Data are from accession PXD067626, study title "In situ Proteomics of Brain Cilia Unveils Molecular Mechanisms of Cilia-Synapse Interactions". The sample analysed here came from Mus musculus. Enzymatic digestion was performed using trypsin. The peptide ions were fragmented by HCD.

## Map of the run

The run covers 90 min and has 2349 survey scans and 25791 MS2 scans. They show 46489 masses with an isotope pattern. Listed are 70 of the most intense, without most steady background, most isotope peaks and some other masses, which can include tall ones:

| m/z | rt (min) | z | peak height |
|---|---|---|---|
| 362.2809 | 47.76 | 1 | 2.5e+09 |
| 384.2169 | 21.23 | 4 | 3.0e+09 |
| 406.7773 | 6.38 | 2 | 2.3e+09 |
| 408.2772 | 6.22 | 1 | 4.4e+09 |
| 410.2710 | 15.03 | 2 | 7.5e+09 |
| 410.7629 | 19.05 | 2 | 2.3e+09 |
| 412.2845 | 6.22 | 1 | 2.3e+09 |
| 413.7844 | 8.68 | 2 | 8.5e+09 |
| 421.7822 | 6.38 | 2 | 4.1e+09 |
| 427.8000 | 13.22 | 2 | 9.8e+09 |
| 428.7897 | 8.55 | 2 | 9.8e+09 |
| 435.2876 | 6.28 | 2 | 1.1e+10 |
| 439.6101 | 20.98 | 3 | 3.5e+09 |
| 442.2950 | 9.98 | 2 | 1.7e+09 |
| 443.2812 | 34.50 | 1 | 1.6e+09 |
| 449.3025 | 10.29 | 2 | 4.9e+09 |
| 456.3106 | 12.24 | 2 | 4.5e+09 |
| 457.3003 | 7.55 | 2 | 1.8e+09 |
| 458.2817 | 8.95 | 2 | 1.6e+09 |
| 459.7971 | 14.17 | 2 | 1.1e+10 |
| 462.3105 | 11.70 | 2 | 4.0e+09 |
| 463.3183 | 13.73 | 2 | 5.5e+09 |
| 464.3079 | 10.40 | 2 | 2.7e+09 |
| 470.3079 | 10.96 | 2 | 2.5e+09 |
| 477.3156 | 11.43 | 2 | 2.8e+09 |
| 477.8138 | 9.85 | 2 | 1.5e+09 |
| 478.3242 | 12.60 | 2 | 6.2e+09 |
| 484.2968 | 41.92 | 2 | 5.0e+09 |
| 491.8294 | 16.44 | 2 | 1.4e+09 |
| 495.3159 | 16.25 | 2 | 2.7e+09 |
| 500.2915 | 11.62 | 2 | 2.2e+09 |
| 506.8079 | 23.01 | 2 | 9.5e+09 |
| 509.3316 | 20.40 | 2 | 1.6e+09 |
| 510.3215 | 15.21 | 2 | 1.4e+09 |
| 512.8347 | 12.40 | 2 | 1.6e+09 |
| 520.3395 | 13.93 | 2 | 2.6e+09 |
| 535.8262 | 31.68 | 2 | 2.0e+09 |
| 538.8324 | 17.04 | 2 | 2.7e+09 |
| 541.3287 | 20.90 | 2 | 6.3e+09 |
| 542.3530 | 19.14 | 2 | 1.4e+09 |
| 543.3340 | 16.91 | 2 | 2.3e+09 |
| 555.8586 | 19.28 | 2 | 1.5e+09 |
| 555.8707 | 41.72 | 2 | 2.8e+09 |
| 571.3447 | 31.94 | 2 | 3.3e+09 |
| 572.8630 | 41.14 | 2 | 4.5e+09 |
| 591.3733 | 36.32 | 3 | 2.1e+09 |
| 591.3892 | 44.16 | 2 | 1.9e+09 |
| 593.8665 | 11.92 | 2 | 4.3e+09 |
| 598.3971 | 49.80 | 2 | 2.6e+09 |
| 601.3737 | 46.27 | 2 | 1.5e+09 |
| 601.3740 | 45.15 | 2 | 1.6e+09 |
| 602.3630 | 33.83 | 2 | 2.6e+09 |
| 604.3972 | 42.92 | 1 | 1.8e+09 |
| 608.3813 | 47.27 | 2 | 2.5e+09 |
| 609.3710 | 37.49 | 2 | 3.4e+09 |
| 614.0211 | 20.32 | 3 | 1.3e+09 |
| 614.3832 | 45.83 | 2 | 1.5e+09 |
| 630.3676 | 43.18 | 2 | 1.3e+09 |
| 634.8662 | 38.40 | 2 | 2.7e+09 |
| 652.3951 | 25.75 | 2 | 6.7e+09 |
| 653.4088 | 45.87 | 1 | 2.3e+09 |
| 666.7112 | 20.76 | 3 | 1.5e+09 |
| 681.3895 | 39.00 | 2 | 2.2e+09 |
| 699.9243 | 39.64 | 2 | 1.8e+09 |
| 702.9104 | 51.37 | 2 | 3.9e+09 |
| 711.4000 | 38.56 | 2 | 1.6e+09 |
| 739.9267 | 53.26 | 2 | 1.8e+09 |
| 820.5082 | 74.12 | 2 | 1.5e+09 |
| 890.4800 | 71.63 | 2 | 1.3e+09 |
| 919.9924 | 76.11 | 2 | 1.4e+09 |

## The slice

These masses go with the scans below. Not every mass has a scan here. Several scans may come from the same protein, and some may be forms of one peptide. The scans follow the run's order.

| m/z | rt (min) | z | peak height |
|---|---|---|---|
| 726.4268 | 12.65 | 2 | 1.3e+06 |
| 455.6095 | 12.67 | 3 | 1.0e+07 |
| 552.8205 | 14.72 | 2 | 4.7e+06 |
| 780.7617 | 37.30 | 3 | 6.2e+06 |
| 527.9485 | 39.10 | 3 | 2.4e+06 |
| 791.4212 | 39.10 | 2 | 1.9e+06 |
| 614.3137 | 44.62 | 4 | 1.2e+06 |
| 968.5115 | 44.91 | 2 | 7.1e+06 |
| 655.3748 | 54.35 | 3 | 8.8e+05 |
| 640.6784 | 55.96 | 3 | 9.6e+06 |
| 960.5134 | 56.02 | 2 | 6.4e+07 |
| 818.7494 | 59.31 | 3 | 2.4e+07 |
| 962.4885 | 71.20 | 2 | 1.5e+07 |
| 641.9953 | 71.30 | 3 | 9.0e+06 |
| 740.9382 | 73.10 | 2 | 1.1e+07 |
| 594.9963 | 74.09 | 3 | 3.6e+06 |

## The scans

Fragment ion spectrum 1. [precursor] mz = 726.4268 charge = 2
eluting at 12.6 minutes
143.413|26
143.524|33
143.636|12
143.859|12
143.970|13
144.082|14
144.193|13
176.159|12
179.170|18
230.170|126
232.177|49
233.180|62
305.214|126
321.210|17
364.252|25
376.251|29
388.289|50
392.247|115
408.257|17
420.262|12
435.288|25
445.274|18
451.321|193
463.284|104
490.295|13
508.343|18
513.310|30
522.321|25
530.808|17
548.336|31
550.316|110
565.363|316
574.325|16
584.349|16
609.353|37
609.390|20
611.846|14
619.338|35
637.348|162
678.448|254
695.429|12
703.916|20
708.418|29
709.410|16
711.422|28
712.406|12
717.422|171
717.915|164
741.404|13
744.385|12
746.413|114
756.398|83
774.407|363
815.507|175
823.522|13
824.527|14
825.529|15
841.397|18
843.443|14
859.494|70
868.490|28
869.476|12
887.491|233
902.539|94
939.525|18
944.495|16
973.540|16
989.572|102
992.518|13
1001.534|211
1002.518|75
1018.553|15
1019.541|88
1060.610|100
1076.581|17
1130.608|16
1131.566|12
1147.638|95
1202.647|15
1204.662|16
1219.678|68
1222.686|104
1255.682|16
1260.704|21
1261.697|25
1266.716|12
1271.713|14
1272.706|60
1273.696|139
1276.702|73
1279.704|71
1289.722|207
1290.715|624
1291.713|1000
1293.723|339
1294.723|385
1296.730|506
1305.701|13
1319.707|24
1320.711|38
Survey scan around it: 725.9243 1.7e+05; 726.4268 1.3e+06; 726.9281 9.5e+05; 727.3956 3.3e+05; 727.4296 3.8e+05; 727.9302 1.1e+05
Fragment annotation: y1 +K(tmtpro) 451.321 | y2 +N 565.363 | y3 +L 678.448 | y4 +H 815.507 | y4++ 408.257 | y5 +S 902.539 | y6 +S 989.572 | y7 +A 1060.610 | y7++ 530.808 | b1 +(tmtpro)-S 392.247 | b2 +A 463.284 | b3 +S 550.316 | b4 +S 637.348 | b5 +H 774.407 | b6 +L 887.491 | b7 +N 1001.534 | y2-NH3 548.336 | b2-H2O 445.274 | b4-H2O 619.338 | b5-H2O 756.398 | b6-H2O 869.476 | a1 364.252 | a2 435.288 | a3 522.321 | a4 609.353 | a5 746.413 | a6 859.494 | a7 973.540 | precursor-H2O++ 717.422 | precursor-NH3++ 717.915 | intact tag 305.214
Candidate sequences:
#1 (tmtpro)-SASSHLNK(tmtpro), confident

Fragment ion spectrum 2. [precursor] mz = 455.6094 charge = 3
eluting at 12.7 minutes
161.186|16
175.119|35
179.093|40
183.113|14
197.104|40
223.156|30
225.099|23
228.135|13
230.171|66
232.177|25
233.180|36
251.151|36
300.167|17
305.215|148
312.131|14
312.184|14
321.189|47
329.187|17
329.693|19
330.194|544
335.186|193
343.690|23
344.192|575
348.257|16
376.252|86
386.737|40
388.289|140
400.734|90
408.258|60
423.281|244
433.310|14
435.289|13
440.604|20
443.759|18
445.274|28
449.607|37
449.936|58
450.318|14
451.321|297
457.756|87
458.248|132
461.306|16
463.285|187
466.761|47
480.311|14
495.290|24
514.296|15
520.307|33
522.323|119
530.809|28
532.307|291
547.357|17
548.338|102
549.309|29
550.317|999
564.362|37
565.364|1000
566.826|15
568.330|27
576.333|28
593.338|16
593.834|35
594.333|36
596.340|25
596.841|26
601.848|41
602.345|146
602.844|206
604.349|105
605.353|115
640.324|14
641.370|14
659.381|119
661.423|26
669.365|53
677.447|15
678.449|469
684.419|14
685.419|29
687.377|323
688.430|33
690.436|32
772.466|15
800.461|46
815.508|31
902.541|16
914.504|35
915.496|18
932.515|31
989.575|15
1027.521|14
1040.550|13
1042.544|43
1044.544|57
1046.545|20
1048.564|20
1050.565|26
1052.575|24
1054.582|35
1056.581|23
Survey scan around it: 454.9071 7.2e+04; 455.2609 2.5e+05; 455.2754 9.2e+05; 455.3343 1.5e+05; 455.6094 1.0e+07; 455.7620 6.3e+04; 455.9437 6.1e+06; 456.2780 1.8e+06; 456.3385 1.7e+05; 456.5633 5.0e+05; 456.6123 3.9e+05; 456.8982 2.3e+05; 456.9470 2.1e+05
Compared with scan 1, the neutral mass is about 87.03 Da lighter. Recurring here: that scan's y1, y2, y3, y4, y4++, y5 and y6. Shifted by that mass: that scan's b2 to 376.252 (b1 here), b3 to 463.285 (b2 here), b4 to 550.317 (b3 here), b5 to 687.377 (b4 here), b6 to 800.461 (b5 here).
Fragment annotation: y1 +K(tmtpro) 451.321 | y2 +N 565.364 | y3 +L 678.449 | y4 +H 815.508 | y4++ 408.258 | y5 +S 902.541 | y6 +S 989.575 | y6++ 495.290 | b1 +(tmtpro)-A 376.252 | b2 +S 463.285 | b3 +S 550.317 | b4 +H 687.377 | b4++ 344.192 | b5 +L 800.461 | b5++ 400.734 | b6 +N 914.504 | b6++ 457.756 | y1-H2O 433.310 | y2-H2O 547.357 | y2-NH3 548.338 | y3-NH3 661.423 | b2-H2O 445.274 | b3-H2O 532.307 | b4-H2O 669.365 | b4-H2O++ 335.186 | a1 348.257 | a2 435.289 | a3 522.323 | a4 659.381 | a5 772.466 | precursor-H2O+++ 449.607 | precursor-NH3+++ 449.936 | internal SH-CO 197.104 | internal HL-CO 223.156 | internal SH 225.099 | internal LN 228.135 | internal HL 251.151 | internal SSH 312.131 | intact tag 305.215
Candidate sequences:
#1 (tmtpro)-ASSHLNK(tmtpro), confident

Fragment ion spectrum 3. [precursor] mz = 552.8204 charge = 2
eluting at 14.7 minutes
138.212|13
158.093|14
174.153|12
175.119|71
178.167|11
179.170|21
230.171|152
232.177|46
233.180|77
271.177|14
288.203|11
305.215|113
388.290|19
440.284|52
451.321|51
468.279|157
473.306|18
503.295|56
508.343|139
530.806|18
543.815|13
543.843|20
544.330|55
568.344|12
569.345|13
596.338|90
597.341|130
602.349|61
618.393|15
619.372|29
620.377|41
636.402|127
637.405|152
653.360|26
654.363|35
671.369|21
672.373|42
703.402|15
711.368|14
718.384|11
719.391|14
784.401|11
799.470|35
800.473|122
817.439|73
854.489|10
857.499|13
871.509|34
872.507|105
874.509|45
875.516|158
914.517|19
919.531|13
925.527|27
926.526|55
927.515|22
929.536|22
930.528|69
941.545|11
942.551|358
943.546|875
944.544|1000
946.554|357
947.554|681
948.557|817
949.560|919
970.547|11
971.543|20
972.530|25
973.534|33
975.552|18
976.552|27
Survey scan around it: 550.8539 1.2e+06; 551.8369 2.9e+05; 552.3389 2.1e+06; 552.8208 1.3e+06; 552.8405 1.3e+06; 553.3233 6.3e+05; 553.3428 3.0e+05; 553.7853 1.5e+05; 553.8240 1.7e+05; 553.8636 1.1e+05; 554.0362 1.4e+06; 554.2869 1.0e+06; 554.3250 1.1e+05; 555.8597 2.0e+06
Fragment annotation: y1 +R 175.119 | y2 +L 288.203 | y4 +TN 503.295 | b2 +(tmtpro)-PA 473.306 | b3 +E 602.349 | b4 +T 703.402 | b5 +N 817.439 | b6 +L 930.528 | y1-NH3 158.093 | y2-NH3 271.177 | precursor-H2O++ 543.815 | intact tag 305.215
Candidate sequences:
#1 (tmtpro)-PAETNLR, tentative

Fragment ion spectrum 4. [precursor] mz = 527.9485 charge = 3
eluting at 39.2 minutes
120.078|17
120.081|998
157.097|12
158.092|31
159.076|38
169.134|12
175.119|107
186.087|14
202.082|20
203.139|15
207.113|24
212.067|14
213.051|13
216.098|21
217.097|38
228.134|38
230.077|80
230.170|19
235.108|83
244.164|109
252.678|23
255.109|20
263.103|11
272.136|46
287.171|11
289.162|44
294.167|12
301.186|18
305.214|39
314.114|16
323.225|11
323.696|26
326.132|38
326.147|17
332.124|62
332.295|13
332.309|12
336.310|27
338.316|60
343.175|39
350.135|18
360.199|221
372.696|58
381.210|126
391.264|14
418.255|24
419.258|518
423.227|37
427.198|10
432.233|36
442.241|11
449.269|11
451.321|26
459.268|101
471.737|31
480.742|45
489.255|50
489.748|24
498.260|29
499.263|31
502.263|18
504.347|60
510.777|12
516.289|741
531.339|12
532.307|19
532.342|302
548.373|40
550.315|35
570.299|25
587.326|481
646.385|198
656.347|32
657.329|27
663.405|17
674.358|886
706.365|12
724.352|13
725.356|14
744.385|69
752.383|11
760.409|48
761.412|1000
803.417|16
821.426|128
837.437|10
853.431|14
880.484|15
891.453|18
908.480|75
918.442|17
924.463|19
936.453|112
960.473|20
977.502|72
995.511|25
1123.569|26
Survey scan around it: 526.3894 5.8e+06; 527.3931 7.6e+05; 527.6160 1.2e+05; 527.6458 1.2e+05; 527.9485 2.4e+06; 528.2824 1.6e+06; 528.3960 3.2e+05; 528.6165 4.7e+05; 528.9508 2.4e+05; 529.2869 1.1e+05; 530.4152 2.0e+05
Fragment annotation: y1 +R 175.119 | y2 +N 289.162 | y3 +A 360.199 | y4 +V 459.268 | y5 +G 516.289 | y6 +A 587.326 | y6++ 294.167 | y7 +S 674.358 | y8 +F 821.426 | y9 +D 936.453 | b1 +(tmtpro)-N 419.258 | b2 +I 532.342 | b3 +N 646.385 | b4 +D 761.412 | b5 +F 908.480 | b6 +S 995.511 | b8 +AG 1123.569 | y1-NH3 158.092 | y2-NH3 272.136 | y3-NH3 343.175 | y4-NH3 442.241 | y5-NH3 499.263 | y6-NH3 570.299 | y7-H2O 656.347 | y7-NH3 657.329 | y8-H2O 803.417 | y9-H2O 918.442 | b4-NH3 744.385 | b5-NH3 891.453 | b6-H2O 977.502 | a1 391.264 | a2 504.347 | a5 880.484 | internal GV 157.097 | internal SA 159.076 | internal AN 186.087 | internal ND-CO 202.082 | internal FS-CO 207.113 | internal SAG 216.098 | internal FS-H2O 217.097 | internal IN 228.134 | internal ND 230.077 | internal FS 235.108 | internal DF 263.103 | internal DFS-H2O 332.124 | internal DFS 350.135 | imm(F) 120.081 | intact tag 305.214
Candidate sequences:
#1 (tmtpro)-NINDFSAGVANR, confident

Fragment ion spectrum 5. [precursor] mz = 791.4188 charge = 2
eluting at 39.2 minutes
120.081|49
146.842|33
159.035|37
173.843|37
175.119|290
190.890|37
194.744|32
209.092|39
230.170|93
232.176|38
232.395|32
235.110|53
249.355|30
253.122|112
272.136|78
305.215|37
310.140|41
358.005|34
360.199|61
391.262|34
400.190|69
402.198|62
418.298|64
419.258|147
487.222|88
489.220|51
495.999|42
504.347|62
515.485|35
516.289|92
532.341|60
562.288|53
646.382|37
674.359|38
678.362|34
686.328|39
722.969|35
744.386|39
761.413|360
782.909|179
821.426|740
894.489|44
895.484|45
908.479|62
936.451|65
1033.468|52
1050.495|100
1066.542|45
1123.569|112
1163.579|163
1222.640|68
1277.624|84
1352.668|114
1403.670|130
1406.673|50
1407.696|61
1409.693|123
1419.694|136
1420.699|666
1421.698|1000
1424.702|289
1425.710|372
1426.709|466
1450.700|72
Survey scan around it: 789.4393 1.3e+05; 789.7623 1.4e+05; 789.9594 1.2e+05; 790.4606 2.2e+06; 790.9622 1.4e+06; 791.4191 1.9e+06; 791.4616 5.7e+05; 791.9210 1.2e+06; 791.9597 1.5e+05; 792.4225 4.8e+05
The same neutral mass as scan 4, in a different charge state and at about the same time. Shared peaks include scan 4's b5, b8, y1, y3, y5, y7, y8 and y9.
Fragment annotation: y1 +R 175.119 | y3 +AN 360.199 | y5 +GV 516.289 | y7 +SA 674.359 | y8 +F 821.426 | y9 +D 936.451 | y10 +N 1050.495 | y11 +I 1163.579 | b1 +(tmtpro)-N 419.258 | b2 +I 532.341 | b3 +N 646.382 | b4 +D 761.413 | b5 +F 908.479 | b7 +SA 1066.542 | b8 +G 1123.569 | b9 +V 1222.640 | y2-NH3 272.136 | y10-NH3 1033.468 | b4-NH3 744.386 | a1 391.262 | a2 504.347 | precursor-NH3++ 782.909 | imm(F) 120.081 | intact tag 305.215
Candidate sequences:
#1 (tmtpro)-NINDFSAGVANR, confident

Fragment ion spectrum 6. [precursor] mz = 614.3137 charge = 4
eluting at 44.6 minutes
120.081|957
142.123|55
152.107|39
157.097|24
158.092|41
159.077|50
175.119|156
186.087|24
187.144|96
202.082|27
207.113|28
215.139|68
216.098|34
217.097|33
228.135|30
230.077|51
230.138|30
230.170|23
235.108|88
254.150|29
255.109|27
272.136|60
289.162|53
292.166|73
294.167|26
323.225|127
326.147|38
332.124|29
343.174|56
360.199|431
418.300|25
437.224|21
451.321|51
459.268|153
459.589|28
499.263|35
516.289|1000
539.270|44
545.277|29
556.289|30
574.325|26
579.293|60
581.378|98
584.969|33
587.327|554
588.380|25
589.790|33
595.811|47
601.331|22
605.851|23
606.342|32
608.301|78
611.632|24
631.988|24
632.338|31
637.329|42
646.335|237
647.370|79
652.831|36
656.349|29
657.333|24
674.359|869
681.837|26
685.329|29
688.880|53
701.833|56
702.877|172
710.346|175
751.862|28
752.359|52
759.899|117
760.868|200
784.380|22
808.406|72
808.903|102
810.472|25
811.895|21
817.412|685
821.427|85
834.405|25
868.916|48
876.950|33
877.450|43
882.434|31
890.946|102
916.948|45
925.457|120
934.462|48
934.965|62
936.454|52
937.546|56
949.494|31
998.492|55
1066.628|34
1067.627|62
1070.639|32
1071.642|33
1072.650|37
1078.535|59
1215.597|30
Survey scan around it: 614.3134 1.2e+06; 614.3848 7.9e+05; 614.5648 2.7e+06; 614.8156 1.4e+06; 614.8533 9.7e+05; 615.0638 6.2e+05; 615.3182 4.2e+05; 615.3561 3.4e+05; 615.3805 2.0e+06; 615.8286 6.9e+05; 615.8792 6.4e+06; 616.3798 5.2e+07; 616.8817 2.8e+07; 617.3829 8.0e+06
Compared with scan 4, this peptide measures about 872.40 Da heavier. Shared peaks include scan 4's y3, y4, y5, y6, y6++, y7, y8 and y9.
Fragment annotation: y1 +R 175.119 | y2 +N 289.162 | y3 +A 360.199 | y4 +V 459.268 | y4++ 230.138 | y5 +G 516.289 | y6 +A 587.327 | y6++ 294.167 | y7 +S 674.359 | y8 +F 821.427 | y9 +D 936.454 | b1 +(tmtpro)-L 418.300 | b9++ 646.335 | b10++ +I 702.877 | b11++ +N 759.899 | b12++ +D 817.412 | b13++ +F 890.946 | b14++ +S 934.462 | b16++ +AG 998.492 | y1-NH3 158.092 | y2-NH3 272.136 | y3-NH3 343.174 | y5-NH3 499.263 | y7-H2O 656.349 | y7-NH3 657.333 | b9-H2O++ 637.329 | b12-H2O++ 808.406 | b12-NH3++ 808.903 | b13-NH3++ 882.434 | b14-H2O++ 925.457 | internal GV 157.097 | internal TG 159.077 | internal AN 186.087 | internal SN 202.082 | internal FS-CO 207.113 | internal SAG 216.098 | internal FS-H2O 217.097 | internal NI 228.135 | internal ND 230.077 | internal FS 235.108 | imm(F) 120.081 | b14++ isotope 934.965
Candidate sequences:
#1 (tmtpro)-LTGFHETSNINDFSAGVANR, confident

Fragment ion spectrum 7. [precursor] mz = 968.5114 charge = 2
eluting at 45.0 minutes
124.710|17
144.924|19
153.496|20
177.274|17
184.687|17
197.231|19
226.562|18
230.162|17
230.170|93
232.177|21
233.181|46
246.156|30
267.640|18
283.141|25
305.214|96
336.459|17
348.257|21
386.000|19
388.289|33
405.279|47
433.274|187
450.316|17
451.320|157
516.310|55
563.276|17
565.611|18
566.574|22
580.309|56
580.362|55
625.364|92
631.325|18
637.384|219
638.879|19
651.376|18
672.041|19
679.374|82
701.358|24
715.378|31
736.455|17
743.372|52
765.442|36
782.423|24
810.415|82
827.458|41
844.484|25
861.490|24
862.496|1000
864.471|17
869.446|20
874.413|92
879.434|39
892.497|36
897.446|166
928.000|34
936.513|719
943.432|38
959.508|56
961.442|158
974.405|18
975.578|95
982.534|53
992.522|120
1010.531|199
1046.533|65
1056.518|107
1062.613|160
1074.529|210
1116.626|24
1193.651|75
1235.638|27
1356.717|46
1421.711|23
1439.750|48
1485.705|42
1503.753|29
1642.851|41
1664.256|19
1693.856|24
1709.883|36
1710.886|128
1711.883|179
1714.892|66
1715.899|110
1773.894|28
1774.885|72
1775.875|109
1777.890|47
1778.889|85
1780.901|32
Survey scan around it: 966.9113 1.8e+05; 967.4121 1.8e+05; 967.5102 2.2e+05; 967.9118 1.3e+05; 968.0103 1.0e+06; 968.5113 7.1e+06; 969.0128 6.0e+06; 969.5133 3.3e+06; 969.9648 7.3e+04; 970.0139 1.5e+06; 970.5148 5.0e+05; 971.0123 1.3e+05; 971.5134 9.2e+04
Fragment annotation: y1 +K(tmtpro) 451.320 | y2 +E 580.362 | y3 +G 637.384 | y4 +Q 765.442 | y5 +P 862.496 | y6 +L 975.578 | y7 +S 1062.613 | y8 +M 1193.651 | y9 +Y 1356.717 | y10 +M(ox) 1503.753 | b1 +(tmtpro)-Q 433.274 | b2 +M(ox) 580.309 | b3 +Y 743.372 | b4 +M 874.413 | b5 +S 961.442 | b6 +L 1074.529 | b10 1485.705 | y5-H2O 844.484 | y10-CH4SO 1439.750 | b2-CH4SO 516.310 | b2-NH3 563.276 | b3-CH4SO 679.374 | b4-CH4SO 810.415 | b5-CH4SO 897.446 | b5-H2O 943.432 | b6-CH4SO 1010.531 | b6-H2O 1056.518 | b8-CH4SO 1235.638 | b10-CH4SO 1421.711 | a1 405.279 | a3 715.378 | a6 1046.533 | precursor-CH4SO++ 936.513 | precursor-H2O++ 959.508 | internal PQG 283.141 | intact tag 305.214
Candidate sequences:
#1 (tmtpro)-QM(ox)YMSLPQGEK(tmtpro), confident

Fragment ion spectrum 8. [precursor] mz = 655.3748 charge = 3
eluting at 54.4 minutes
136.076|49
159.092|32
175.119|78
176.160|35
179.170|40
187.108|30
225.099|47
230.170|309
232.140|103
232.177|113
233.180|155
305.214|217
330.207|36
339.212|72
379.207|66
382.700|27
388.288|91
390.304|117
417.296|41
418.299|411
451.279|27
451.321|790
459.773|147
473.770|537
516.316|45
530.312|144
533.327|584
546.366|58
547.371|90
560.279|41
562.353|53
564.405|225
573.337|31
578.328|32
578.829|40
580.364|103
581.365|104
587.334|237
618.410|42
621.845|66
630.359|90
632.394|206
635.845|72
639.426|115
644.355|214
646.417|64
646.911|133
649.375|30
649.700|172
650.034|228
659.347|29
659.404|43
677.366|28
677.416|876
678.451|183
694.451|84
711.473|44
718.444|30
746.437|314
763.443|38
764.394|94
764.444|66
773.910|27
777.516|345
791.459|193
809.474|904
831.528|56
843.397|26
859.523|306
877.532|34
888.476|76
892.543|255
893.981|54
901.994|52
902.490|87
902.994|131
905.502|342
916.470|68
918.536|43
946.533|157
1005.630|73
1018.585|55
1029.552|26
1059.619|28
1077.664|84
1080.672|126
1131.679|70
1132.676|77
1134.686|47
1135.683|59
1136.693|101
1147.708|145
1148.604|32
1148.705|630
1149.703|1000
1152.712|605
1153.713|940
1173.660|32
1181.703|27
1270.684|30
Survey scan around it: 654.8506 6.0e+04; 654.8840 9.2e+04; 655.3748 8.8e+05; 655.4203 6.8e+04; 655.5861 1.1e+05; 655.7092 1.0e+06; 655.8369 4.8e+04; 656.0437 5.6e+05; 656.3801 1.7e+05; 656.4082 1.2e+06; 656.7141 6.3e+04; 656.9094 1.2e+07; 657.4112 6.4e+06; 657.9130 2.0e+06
Fragment annotation: y1 +K(tmtpro) 451.321 | y2 +E 580.364 | y3 +P 677.416 | y3++ 339.212 | y4 +N 791.459 | y5 +N 905.502 | y6 +L 1018.585 | y7++ +H 578.328 | y8 +D 1270.684 | y8++ 635.845 | y10++ +YL 773.910 | b1 +(tmtpro)-I 418.299 | b2 +Y 581.365 | b3 +L 694.451 | b4 +D 809.474 | b5 +H 946.533 | b5++ 473.770 | b6 +L 1059.619 | b6++ 530.312 | b7 +N 1173.660 | b7++ 587.334 | b8++ +N 644.355 | y2-H2O 562.353 | y3-H2O 659.404 | y3-H2O++ 330.207 | y5-NH3 888.476 | a1 390.304 | a5 918.536 | precursor-H2O+++ 649.375 | precursor-NH3+++ 649.700 | imm(Y) 136.076 | intact tag 305.214 | y7++ isotope 578.829 | precursor-NH3+++ isotope 650.034
Candidate sequences:
#1 (tmtpro)-IYLDHLNNPEK(tmtpro), confident

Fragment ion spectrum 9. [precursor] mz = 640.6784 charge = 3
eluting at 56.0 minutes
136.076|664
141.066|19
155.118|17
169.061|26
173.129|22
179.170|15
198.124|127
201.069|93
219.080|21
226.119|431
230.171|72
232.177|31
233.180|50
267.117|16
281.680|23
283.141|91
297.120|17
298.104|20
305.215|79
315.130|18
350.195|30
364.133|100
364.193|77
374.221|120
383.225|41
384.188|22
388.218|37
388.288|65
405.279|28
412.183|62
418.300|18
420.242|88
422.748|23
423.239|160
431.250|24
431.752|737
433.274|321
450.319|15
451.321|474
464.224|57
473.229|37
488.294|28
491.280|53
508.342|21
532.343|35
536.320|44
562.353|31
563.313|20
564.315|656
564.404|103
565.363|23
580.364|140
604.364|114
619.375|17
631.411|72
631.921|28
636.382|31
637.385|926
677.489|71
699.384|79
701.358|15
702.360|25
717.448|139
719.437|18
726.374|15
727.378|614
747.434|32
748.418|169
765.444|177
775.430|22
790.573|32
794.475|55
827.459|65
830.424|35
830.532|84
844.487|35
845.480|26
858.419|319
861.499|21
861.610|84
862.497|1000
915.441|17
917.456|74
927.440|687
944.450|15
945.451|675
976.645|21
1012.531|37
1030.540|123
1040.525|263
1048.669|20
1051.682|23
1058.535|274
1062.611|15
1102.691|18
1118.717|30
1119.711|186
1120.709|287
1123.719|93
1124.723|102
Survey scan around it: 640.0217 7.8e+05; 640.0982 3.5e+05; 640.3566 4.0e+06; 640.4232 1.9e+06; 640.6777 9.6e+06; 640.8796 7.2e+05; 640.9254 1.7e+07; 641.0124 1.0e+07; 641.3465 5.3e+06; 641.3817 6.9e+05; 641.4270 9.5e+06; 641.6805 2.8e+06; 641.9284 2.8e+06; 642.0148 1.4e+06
Relative to scan 7, this peptide measures about 15.99 Da lighter. Shared peaks include that scan's b1, y1, y2, y3, y4, y5 and y7. Moved by the same mass: that scan's b2 to 564.315, b3 to 727.378, b4 to 858.419, b5 to 945.451, b6 to 1058.535.
Fragment annotation: y1 +K(tmtpro) 451.321 | y2 +E 580.364 | y3 +G 637.385 | y4 +Q 765.444 | y4++ 383.225 | y5 +P 862.497 | y5++ 431.752 | y6++ +L 488.294 | y7 +S 1062.611 | b1 +(tmtpro)-Q 433.274 | b2 +M 564.315 | b3 +Y 727.378 | b4 +M 858.419 | b5 +S 945.451 | b6 +L 1058.535 | y2-H2O 562.353 | y2-H2O++ 281.680 | y3-H2O 619.375 | y4-H2O 747.434 | y4-NH3 748.418 | y4-H2O++ 374.221 | y5-H2O 844.487 | y5-H2O++ 422.748 | y5-NH3++ 423.239 | b5-H2O 927.440 | b6-H2O 1040.525 | a1 405.279 | a2 536.320 | a3 699.384 | a4 830.424 | a5 917.456 | a6 1030.540 | internal PQ-CO 198.124 | internal MS-H2O 201.069 | internal MS 219.080 | internal PQ 226.119 | internal PQG 283.141 | internal QGE-H2O 297.120 | internal QGE 315.130 | internal PQGE 412.183 | imm(Y) 136.076 | intact tag 305.215
Candidate sequences:
#1 (tmtpro)-QMYMSLPQGEK(tmtpro), confident

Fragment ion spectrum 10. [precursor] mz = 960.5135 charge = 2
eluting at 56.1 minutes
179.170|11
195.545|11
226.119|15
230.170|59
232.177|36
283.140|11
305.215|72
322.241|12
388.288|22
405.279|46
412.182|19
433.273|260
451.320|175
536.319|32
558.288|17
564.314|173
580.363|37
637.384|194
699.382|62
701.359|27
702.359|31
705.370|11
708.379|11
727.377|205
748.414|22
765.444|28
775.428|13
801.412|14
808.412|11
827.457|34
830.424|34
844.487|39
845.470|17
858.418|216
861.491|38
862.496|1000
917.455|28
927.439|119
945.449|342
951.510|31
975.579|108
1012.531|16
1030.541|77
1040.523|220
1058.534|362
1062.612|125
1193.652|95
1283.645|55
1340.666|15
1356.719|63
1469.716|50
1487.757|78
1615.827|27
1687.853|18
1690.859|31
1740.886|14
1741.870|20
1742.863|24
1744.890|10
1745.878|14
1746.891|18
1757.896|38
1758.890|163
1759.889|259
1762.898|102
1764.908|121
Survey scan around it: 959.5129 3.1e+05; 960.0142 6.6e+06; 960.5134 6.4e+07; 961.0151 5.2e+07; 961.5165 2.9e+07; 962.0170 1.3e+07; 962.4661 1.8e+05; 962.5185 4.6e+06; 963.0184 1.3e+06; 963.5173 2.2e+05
The same neutral mass as scan 9, at another charge and at about the same time. The peaks in common include scan 9's b5, b6, y1, y2, y3, y4, y5 and y7.
Fragment annotation: y1 +K(tmtpro) 451.320 | y2 +E 580.363 | y3 +G 637.384 | y4 +Q 765.444 | y5 +P 862.496 | y6 +L 975.579 | y7 +S 1062.612 | y8 +M 1193.652 | y9 +Y 1356.719 | y10 +M 1487.757 | b1 +(tmtpro)-Q 433.273 | b2 +M 564.314 | b3 +Y 727.377 | b4 +M 858.418 | b5 +S 945.449 | b6 +L 1058.534 | b8 +PQ 1283.645 | b9 +G 1340.666 | b10 +E 1469.716 | y4-NH3 748.414 | y5-H2O 844.487 | y5-NH3 845.470 | b5-H2O 927.439 | b6-H2O 1040.523 | a1 405.279 | a2 536.319 | a3 699.382 | a4 830.424 | a5 917.455 | a6 1030.541 | precursor-H2O++ 951.510 | internal PQ 226.119 | internal PQG 283.140 | internal PQGE 412.182 | intact tag 305.215
Candidate sequences:
#1 (tmtpro)-QMYMSLPQGEK(tmtpro), confident

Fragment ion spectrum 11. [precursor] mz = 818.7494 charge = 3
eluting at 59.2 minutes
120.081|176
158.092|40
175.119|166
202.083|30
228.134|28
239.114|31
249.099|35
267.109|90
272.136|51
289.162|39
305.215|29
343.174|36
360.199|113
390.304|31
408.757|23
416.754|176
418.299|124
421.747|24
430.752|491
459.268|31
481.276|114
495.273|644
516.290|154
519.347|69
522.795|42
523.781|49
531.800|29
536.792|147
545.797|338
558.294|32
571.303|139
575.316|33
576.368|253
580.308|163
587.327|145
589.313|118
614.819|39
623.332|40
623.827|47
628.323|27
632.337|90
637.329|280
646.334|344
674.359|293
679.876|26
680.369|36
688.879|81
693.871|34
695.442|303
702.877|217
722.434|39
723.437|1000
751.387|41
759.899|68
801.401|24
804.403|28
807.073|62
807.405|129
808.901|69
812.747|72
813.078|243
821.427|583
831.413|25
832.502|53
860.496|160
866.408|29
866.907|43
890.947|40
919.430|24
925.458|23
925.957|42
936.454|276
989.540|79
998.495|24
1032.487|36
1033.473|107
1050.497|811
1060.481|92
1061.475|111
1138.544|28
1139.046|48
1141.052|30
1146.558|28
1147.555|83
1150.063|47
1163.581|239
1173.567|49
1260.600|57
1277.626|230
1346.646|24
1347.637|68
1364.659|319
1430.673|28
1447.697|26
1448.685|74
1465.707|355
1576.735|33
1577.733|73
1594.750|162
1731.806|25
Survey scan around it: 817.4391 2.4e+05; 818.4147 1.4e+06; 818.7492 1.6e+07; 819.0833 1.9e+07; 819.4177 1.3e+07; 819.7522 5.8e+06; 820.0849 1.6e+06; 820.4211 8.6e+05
The same neutral mass as scan 6, in a different charge state, but 15 min later. Shared peaks include that scan's y2, y3, y4, y5, y6, y7, y8 and y9.
Fragment annotation: y1 +R 175.119 | y2 +N 289.162 | y3 +A 360.199 | y4 +V 459.268 | y5 +G 516.290 | y6 +A 587.327 | y7 +S 674.359 | y8 +F 821.427 | y9 +D 936.454 | y10 +N 1050.497 | y11 +I 1163.581 | y12 +N 1277.626 | y13 +S 1364.659 | y14 +T 1465.707 | y15 +E 1594.750 | y16 +H 1731.806 | y16++ 866.408 | b1 +(tmtpro)-L 418.299 | b2 +T 519.347 | b3 +G 576.368 | b4 +F 723.437 | b5 +H 860.496 | b5++ 430.752 | b6 +E 989.540 | b6++ 495.273 | b7++ +T 545.797 | b8++ +S 589.313 | b9++ +N 646.334 | b10++ +I 702.877 | b11++ +N 759.899 | b13++ +DF 890.947 | b16++ +SAG 998.495 | y1-NH3 158.092 | y2-NH3 272.136 | y3-NH3 343.174 | y8-NH3 804.403 | y9-NH3 919.430 | y10-H2O 1032.487 | y10-NH3 1033.473 | y11-NH3 1146.558 | y12-NH3 1260.600 | y13-H2O 1346.646 | y13-NH3 1347.637 | y14-H2O 1447.697 | y14-NH3 1448.685 | y15-H2O 1576.735 | y15-NH3 1577.733 | b5-H2O++ 421.747 | b7-H2O++ 536.792 | b8-H2O++ 580.308 | b9-H2O++ 637.329 | b10-H2O++ 693.871 | b11-NH3++ 751.387 | b12-NH3++ 808.901 | b14-H2O++ 925.458 | b14-NH3++ 925.957 | a1 390.304 | a4 695.442 | a5 832.502 | precursor-H2O+++ 812.747 | precursor-NH3+++ 813.078 | internal SN 202.083 | internal NI 228.134 | internal HE-CO 239.114 | internal HE-H2O 249.099 | internal HE 267.109 | imm(F) 120.081 | intact tag 305.215 | y16++ isotope 866.907
Candidate sequences:
#1 (tmtpro)-LTGFHETSNINDFSAGVANR, confident

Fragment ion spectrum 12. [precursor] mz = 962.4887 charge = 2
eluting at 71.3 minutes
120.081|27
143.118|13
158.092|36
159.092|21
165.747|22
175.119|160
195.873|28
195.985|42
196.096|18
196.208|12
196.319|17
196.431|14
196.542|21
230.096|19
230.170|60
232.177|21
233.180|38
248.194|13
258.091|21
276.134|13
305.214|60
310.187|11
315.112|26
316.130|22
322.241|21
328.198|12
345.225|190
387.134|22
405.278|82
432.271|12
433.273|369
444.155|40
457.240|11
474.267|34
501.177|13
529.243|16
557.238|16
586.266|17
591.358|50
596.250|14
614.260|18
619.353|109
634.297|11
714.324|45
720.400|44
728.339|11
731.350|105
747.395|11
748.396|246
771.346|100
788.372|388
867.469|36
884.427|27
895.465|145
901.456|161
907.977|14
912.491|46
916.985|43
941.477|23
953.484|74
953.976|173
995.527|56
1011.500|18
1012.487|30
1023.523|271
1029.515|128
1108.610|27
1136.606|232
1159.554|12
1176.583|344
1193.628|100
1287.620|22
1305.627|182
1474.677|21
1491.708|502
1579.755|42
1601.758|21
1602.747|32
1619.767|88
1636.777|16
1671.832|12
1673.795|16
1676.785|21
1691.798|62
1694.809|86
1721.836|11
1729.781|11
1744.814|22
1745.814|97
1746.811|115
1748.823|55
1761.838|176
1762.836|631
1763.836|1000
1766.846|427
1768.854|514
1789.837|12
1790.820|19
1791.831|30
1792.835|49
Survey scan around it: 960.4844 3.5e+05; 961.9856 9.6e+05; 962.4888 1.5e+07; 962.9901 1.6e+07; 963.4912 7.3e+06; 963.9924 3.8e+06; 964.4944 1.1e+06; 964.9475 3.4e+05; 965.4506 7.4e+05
Fragment annotation: y1 +R 175.119 | y3 +GI 345.225 | y4 +E 474.267 | y5 +C(cam) 634.297 | y6 +P 731.350 | y7 +G 788.372 | y8 +I 901.456 | y9 +Q 1029.515 | y10 +F 1176.583 | y11 +E 1305.627 | y12 +W 1491.708 | b1 +(tmtpro)-Q 433.273 | b2 +W 619.353 | b3 +E 748.396 | b4 +F 895.465 | b5 +Q 1023.523 | b6 +I 1136.606 | b7 +G 1193.628 | b10 +PC(cam)E 1579.755 | b11 +G 1636.777 | y1-NH3 158.092 | y3-NH3 328.198 | y4-NH3 457.240 | y6-NH3 714.324 | y7-NH3 771.346 | y8-NH3 884.427 | y9-H2O 1011.500 | y9-NH3 1012.487 | y10-NH3 1159.554 | y11-H2O 1287.620 | y12-NH3 1474.677 | a1 405.278 | a2 591.358 | a3 720.400 | a4 867.469 | a5 995.527 | a6 1108.610 | precursor-H2O++ 953.484 | precursor-NH3++ 953.976 | internal PC(cam)-CO 230.096 | internal PC(cam) 258.091 | internal FQ 276.134 | internal GPC(cam) 315.112 | internal WE 316.130 | internal PC(cam)E 387.134 | internal GPC(cam)E 444.155 | internal PC(cam)EGI 557.238 | imm(F) 120.081 | imm(W) 159.092 | intact tag 305.214
Candidate sequences:
#1 (tmtpro)-QWEFQIGPC(cam)EGIR, confident

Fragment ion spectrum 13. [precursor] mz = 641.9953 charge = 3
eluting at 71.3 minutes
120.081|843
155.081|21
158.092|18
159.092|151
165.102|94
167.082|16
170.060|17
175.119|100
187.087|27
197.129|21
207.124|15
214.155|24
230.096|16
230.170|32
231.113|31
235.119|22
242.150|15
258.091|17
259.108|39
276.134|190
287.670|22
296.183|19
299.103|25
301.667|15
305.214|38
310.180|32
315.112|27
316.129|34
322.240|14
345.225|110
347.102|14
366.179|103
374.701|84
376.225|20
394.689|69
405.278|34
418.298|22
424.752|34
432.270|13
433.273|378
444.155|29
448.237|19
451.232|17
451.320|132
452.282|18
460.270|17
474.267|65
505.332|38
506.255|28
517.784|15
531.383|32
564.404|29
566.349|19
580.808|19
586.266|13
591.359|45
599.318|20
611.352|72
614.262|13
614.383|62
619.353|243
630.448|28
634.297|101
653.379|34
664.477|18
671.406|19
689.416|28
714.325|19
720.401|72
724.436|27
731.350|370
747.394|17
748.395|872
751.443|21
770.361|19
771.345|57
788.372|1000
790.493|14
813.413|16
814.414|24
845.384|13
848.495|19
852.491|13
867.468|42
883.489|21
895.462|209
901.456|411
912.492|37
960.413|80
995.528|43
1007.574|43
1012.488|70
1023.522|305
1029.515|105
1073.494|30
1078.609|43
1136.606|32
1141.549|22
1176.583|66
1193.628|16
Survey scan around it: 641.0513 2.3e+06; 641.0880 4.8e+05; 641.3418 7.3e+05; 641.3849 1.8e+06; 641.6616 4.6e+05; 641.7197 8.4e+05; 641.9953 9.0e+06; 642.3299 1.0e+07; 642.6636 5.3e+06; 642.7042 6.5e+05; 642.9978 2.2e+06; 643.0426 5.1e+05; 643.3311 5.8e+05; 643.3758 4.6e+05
The same neutral mass as scan 12, in a different charge state and at about the same time. Recurring here: scan 12's y3, y4, y5, y6, y7, y8, y9 and y10.
Fragment annotation: y1 +R 175.119 | y3 +GI 345.225 | y4 +E 474.267 | y5 +C(cam) 634.297 | y6 +P 731.350 | y6++ 366.179 | y7 +G 788.372 | y7++ 394.689 | y8 +I 901.456 | y8++ 451.232 | y9 +Q 1029.515 | y10 +F 1176.583 | b1 +(tmtpro)-Q 433.273 | b2 +W 619.353 | b3 +E 748.395 | b4 +F 895.462 | b5 +Q 1023.522 | b6 +I 1136.606 | b7 +G 1193.628 | y1-NH3 158.092 | y6-NH3 714.325 | y7-H2O 770.361 | y7-NH3 771.345 | y9-NH3 1012.488 | y9-H2O++ 506.255 | a1 405.278 | a2 591.359 | a3 720.401 | a4 867.468 | a5 995.528 | internal GP 155.081 | internal QI-CO 214.155 | internal PC(cam)-CO 230.096 | internal QI 242.150 | internal PC(cam) 258.091 | internal FQ 276.134 | internal GPC(cam) 315.112 | internal WE 316.129 | internal C(cam)EG 347.102 | internal GPC(cam)E 444.155 | imm(F) 120.081 | imm(W) 159.092 | intact tag 305.214
Candidate sequences:
#1 (tmtpro)-QWEFQIGPC(cam)EGIR, confident

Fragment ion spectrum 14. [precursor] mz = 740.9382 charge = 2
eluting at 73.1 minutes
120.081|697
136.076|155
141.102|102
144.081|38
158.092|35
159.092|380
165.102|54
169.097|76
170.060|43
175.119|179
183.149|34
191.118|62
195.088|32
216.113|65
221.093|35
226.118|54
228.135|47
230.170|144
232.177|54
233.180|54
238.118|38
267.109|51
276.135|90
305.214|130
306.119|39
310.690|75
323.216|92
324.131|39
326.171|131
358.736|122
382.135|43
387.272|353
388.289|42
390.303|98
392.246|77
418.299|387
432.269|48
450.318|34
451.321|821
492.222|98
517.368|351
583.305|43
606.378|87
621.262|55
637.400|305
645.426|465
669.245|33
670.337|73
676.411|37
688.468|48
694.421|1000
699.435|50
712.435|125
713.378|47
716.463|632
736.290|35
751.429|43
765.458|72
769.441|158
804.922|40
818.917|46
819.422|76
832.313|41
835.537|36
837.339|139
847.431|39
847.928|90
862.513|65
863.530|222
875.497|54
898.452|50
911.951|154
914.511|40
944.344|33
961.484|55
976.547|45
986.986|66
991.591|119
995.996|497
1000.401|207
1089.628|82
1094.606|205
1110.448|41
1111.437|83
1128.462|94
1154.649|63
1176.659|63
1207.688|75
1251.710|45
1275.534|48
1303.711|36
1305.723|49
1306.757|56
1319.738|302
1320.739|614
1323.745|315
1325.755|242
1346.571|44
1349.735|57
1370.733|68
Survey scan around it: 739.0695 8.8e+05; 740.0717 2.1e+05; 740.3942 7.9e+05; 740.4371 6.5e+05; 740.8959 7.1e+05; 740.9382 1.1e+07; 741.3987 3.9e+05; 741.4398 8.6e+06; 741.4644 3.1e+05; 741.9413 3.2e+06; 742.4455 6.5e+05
Fragment annotation: y1 +R 175.119 | y3 +LV 387.272 | y6 +PLD 712.435 | y7 +Y 875.497 | y8 +T 976.547 | y9 +L 1089.628 | b1 +(tmtpro)-S 392.246 | b3 +LT 606.378 | b4 +Y 769.441 | b7 +PLD 1094.606 | b8 +L 1207.688 | b9 +V 1306.757 | y1-NH3 158.092 | y6-H2O 694.421 | b4-H2O 751.429 | internal PLD 326.171 | imm(Y) 136.076 | intact tag 305.214
Candidate sequences:
#1 (tmtpro)-SLTYPLDLVR, confident

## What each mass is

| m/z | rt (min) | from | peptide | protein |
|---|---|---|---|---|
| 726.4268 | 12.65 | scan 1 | (tmtpro)-SASSHLNK(tmtpro) | Glul |
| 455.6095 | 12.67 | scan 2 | (tmtpro)-ASSHLNK(tmtpro) | Glul |
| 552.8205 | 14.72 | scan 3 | (tmtpro)-PAETNLR (only a guess) | Glul, if the peptide is right |
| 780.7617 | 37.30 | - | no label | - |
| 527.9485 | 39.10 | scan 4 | (tmtpro)-NINDFSAGVANR | Glul |
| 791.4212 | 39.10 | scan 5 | (tmtpro)-NINDFSAGVANR | Glul |
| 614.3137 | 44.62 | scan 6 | (tmtpro)-LTGFHETSNINDFSAGVANR | Glul |
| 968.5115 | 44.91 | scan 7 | (tmtpro)-QM(ox)YMSLPQGEK(tmtpro) | Glul |
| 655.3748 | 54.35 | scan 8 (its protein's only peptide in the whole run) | (tmtpro)-IYLDHLNNPEK(tmtpro) | Wdr19 (rests on one peptide) |
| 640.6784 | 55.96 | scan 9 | (tmtpro)-QMYMSLPQGEK(tmtpro) | Glul |
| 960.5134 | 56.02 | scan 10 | (tmtpro)-QMYMSLPQGEK(tmtpro) | Glul |
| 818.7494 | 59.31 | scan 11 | (tmtpro)-LTGFHETSNINDFSAGVANR | Glul |
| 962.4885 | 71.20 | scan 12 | (tmtpro)-QWEFQIGPC(cam)EGIR | Glul |
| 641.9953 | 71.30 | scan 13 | (tmtpro)-QWEFQIGPC(cam)EGIR | Glul |
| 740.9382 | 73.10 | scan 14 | (tmtpro)-SLTYPLDLVR | Slc25a42 |
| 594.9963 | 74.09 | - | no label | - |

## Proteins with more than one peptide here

- Scans 1, 2, 4, 5, 6, 7, 9, 10, 11, 12 and 13: 6 peptides of Glutamine synthetase (Glul, P15105). These scans cover residues 4-11, 15-25, 201-213 and 300-319 of its 373 residues. Scan 3 may belong here too.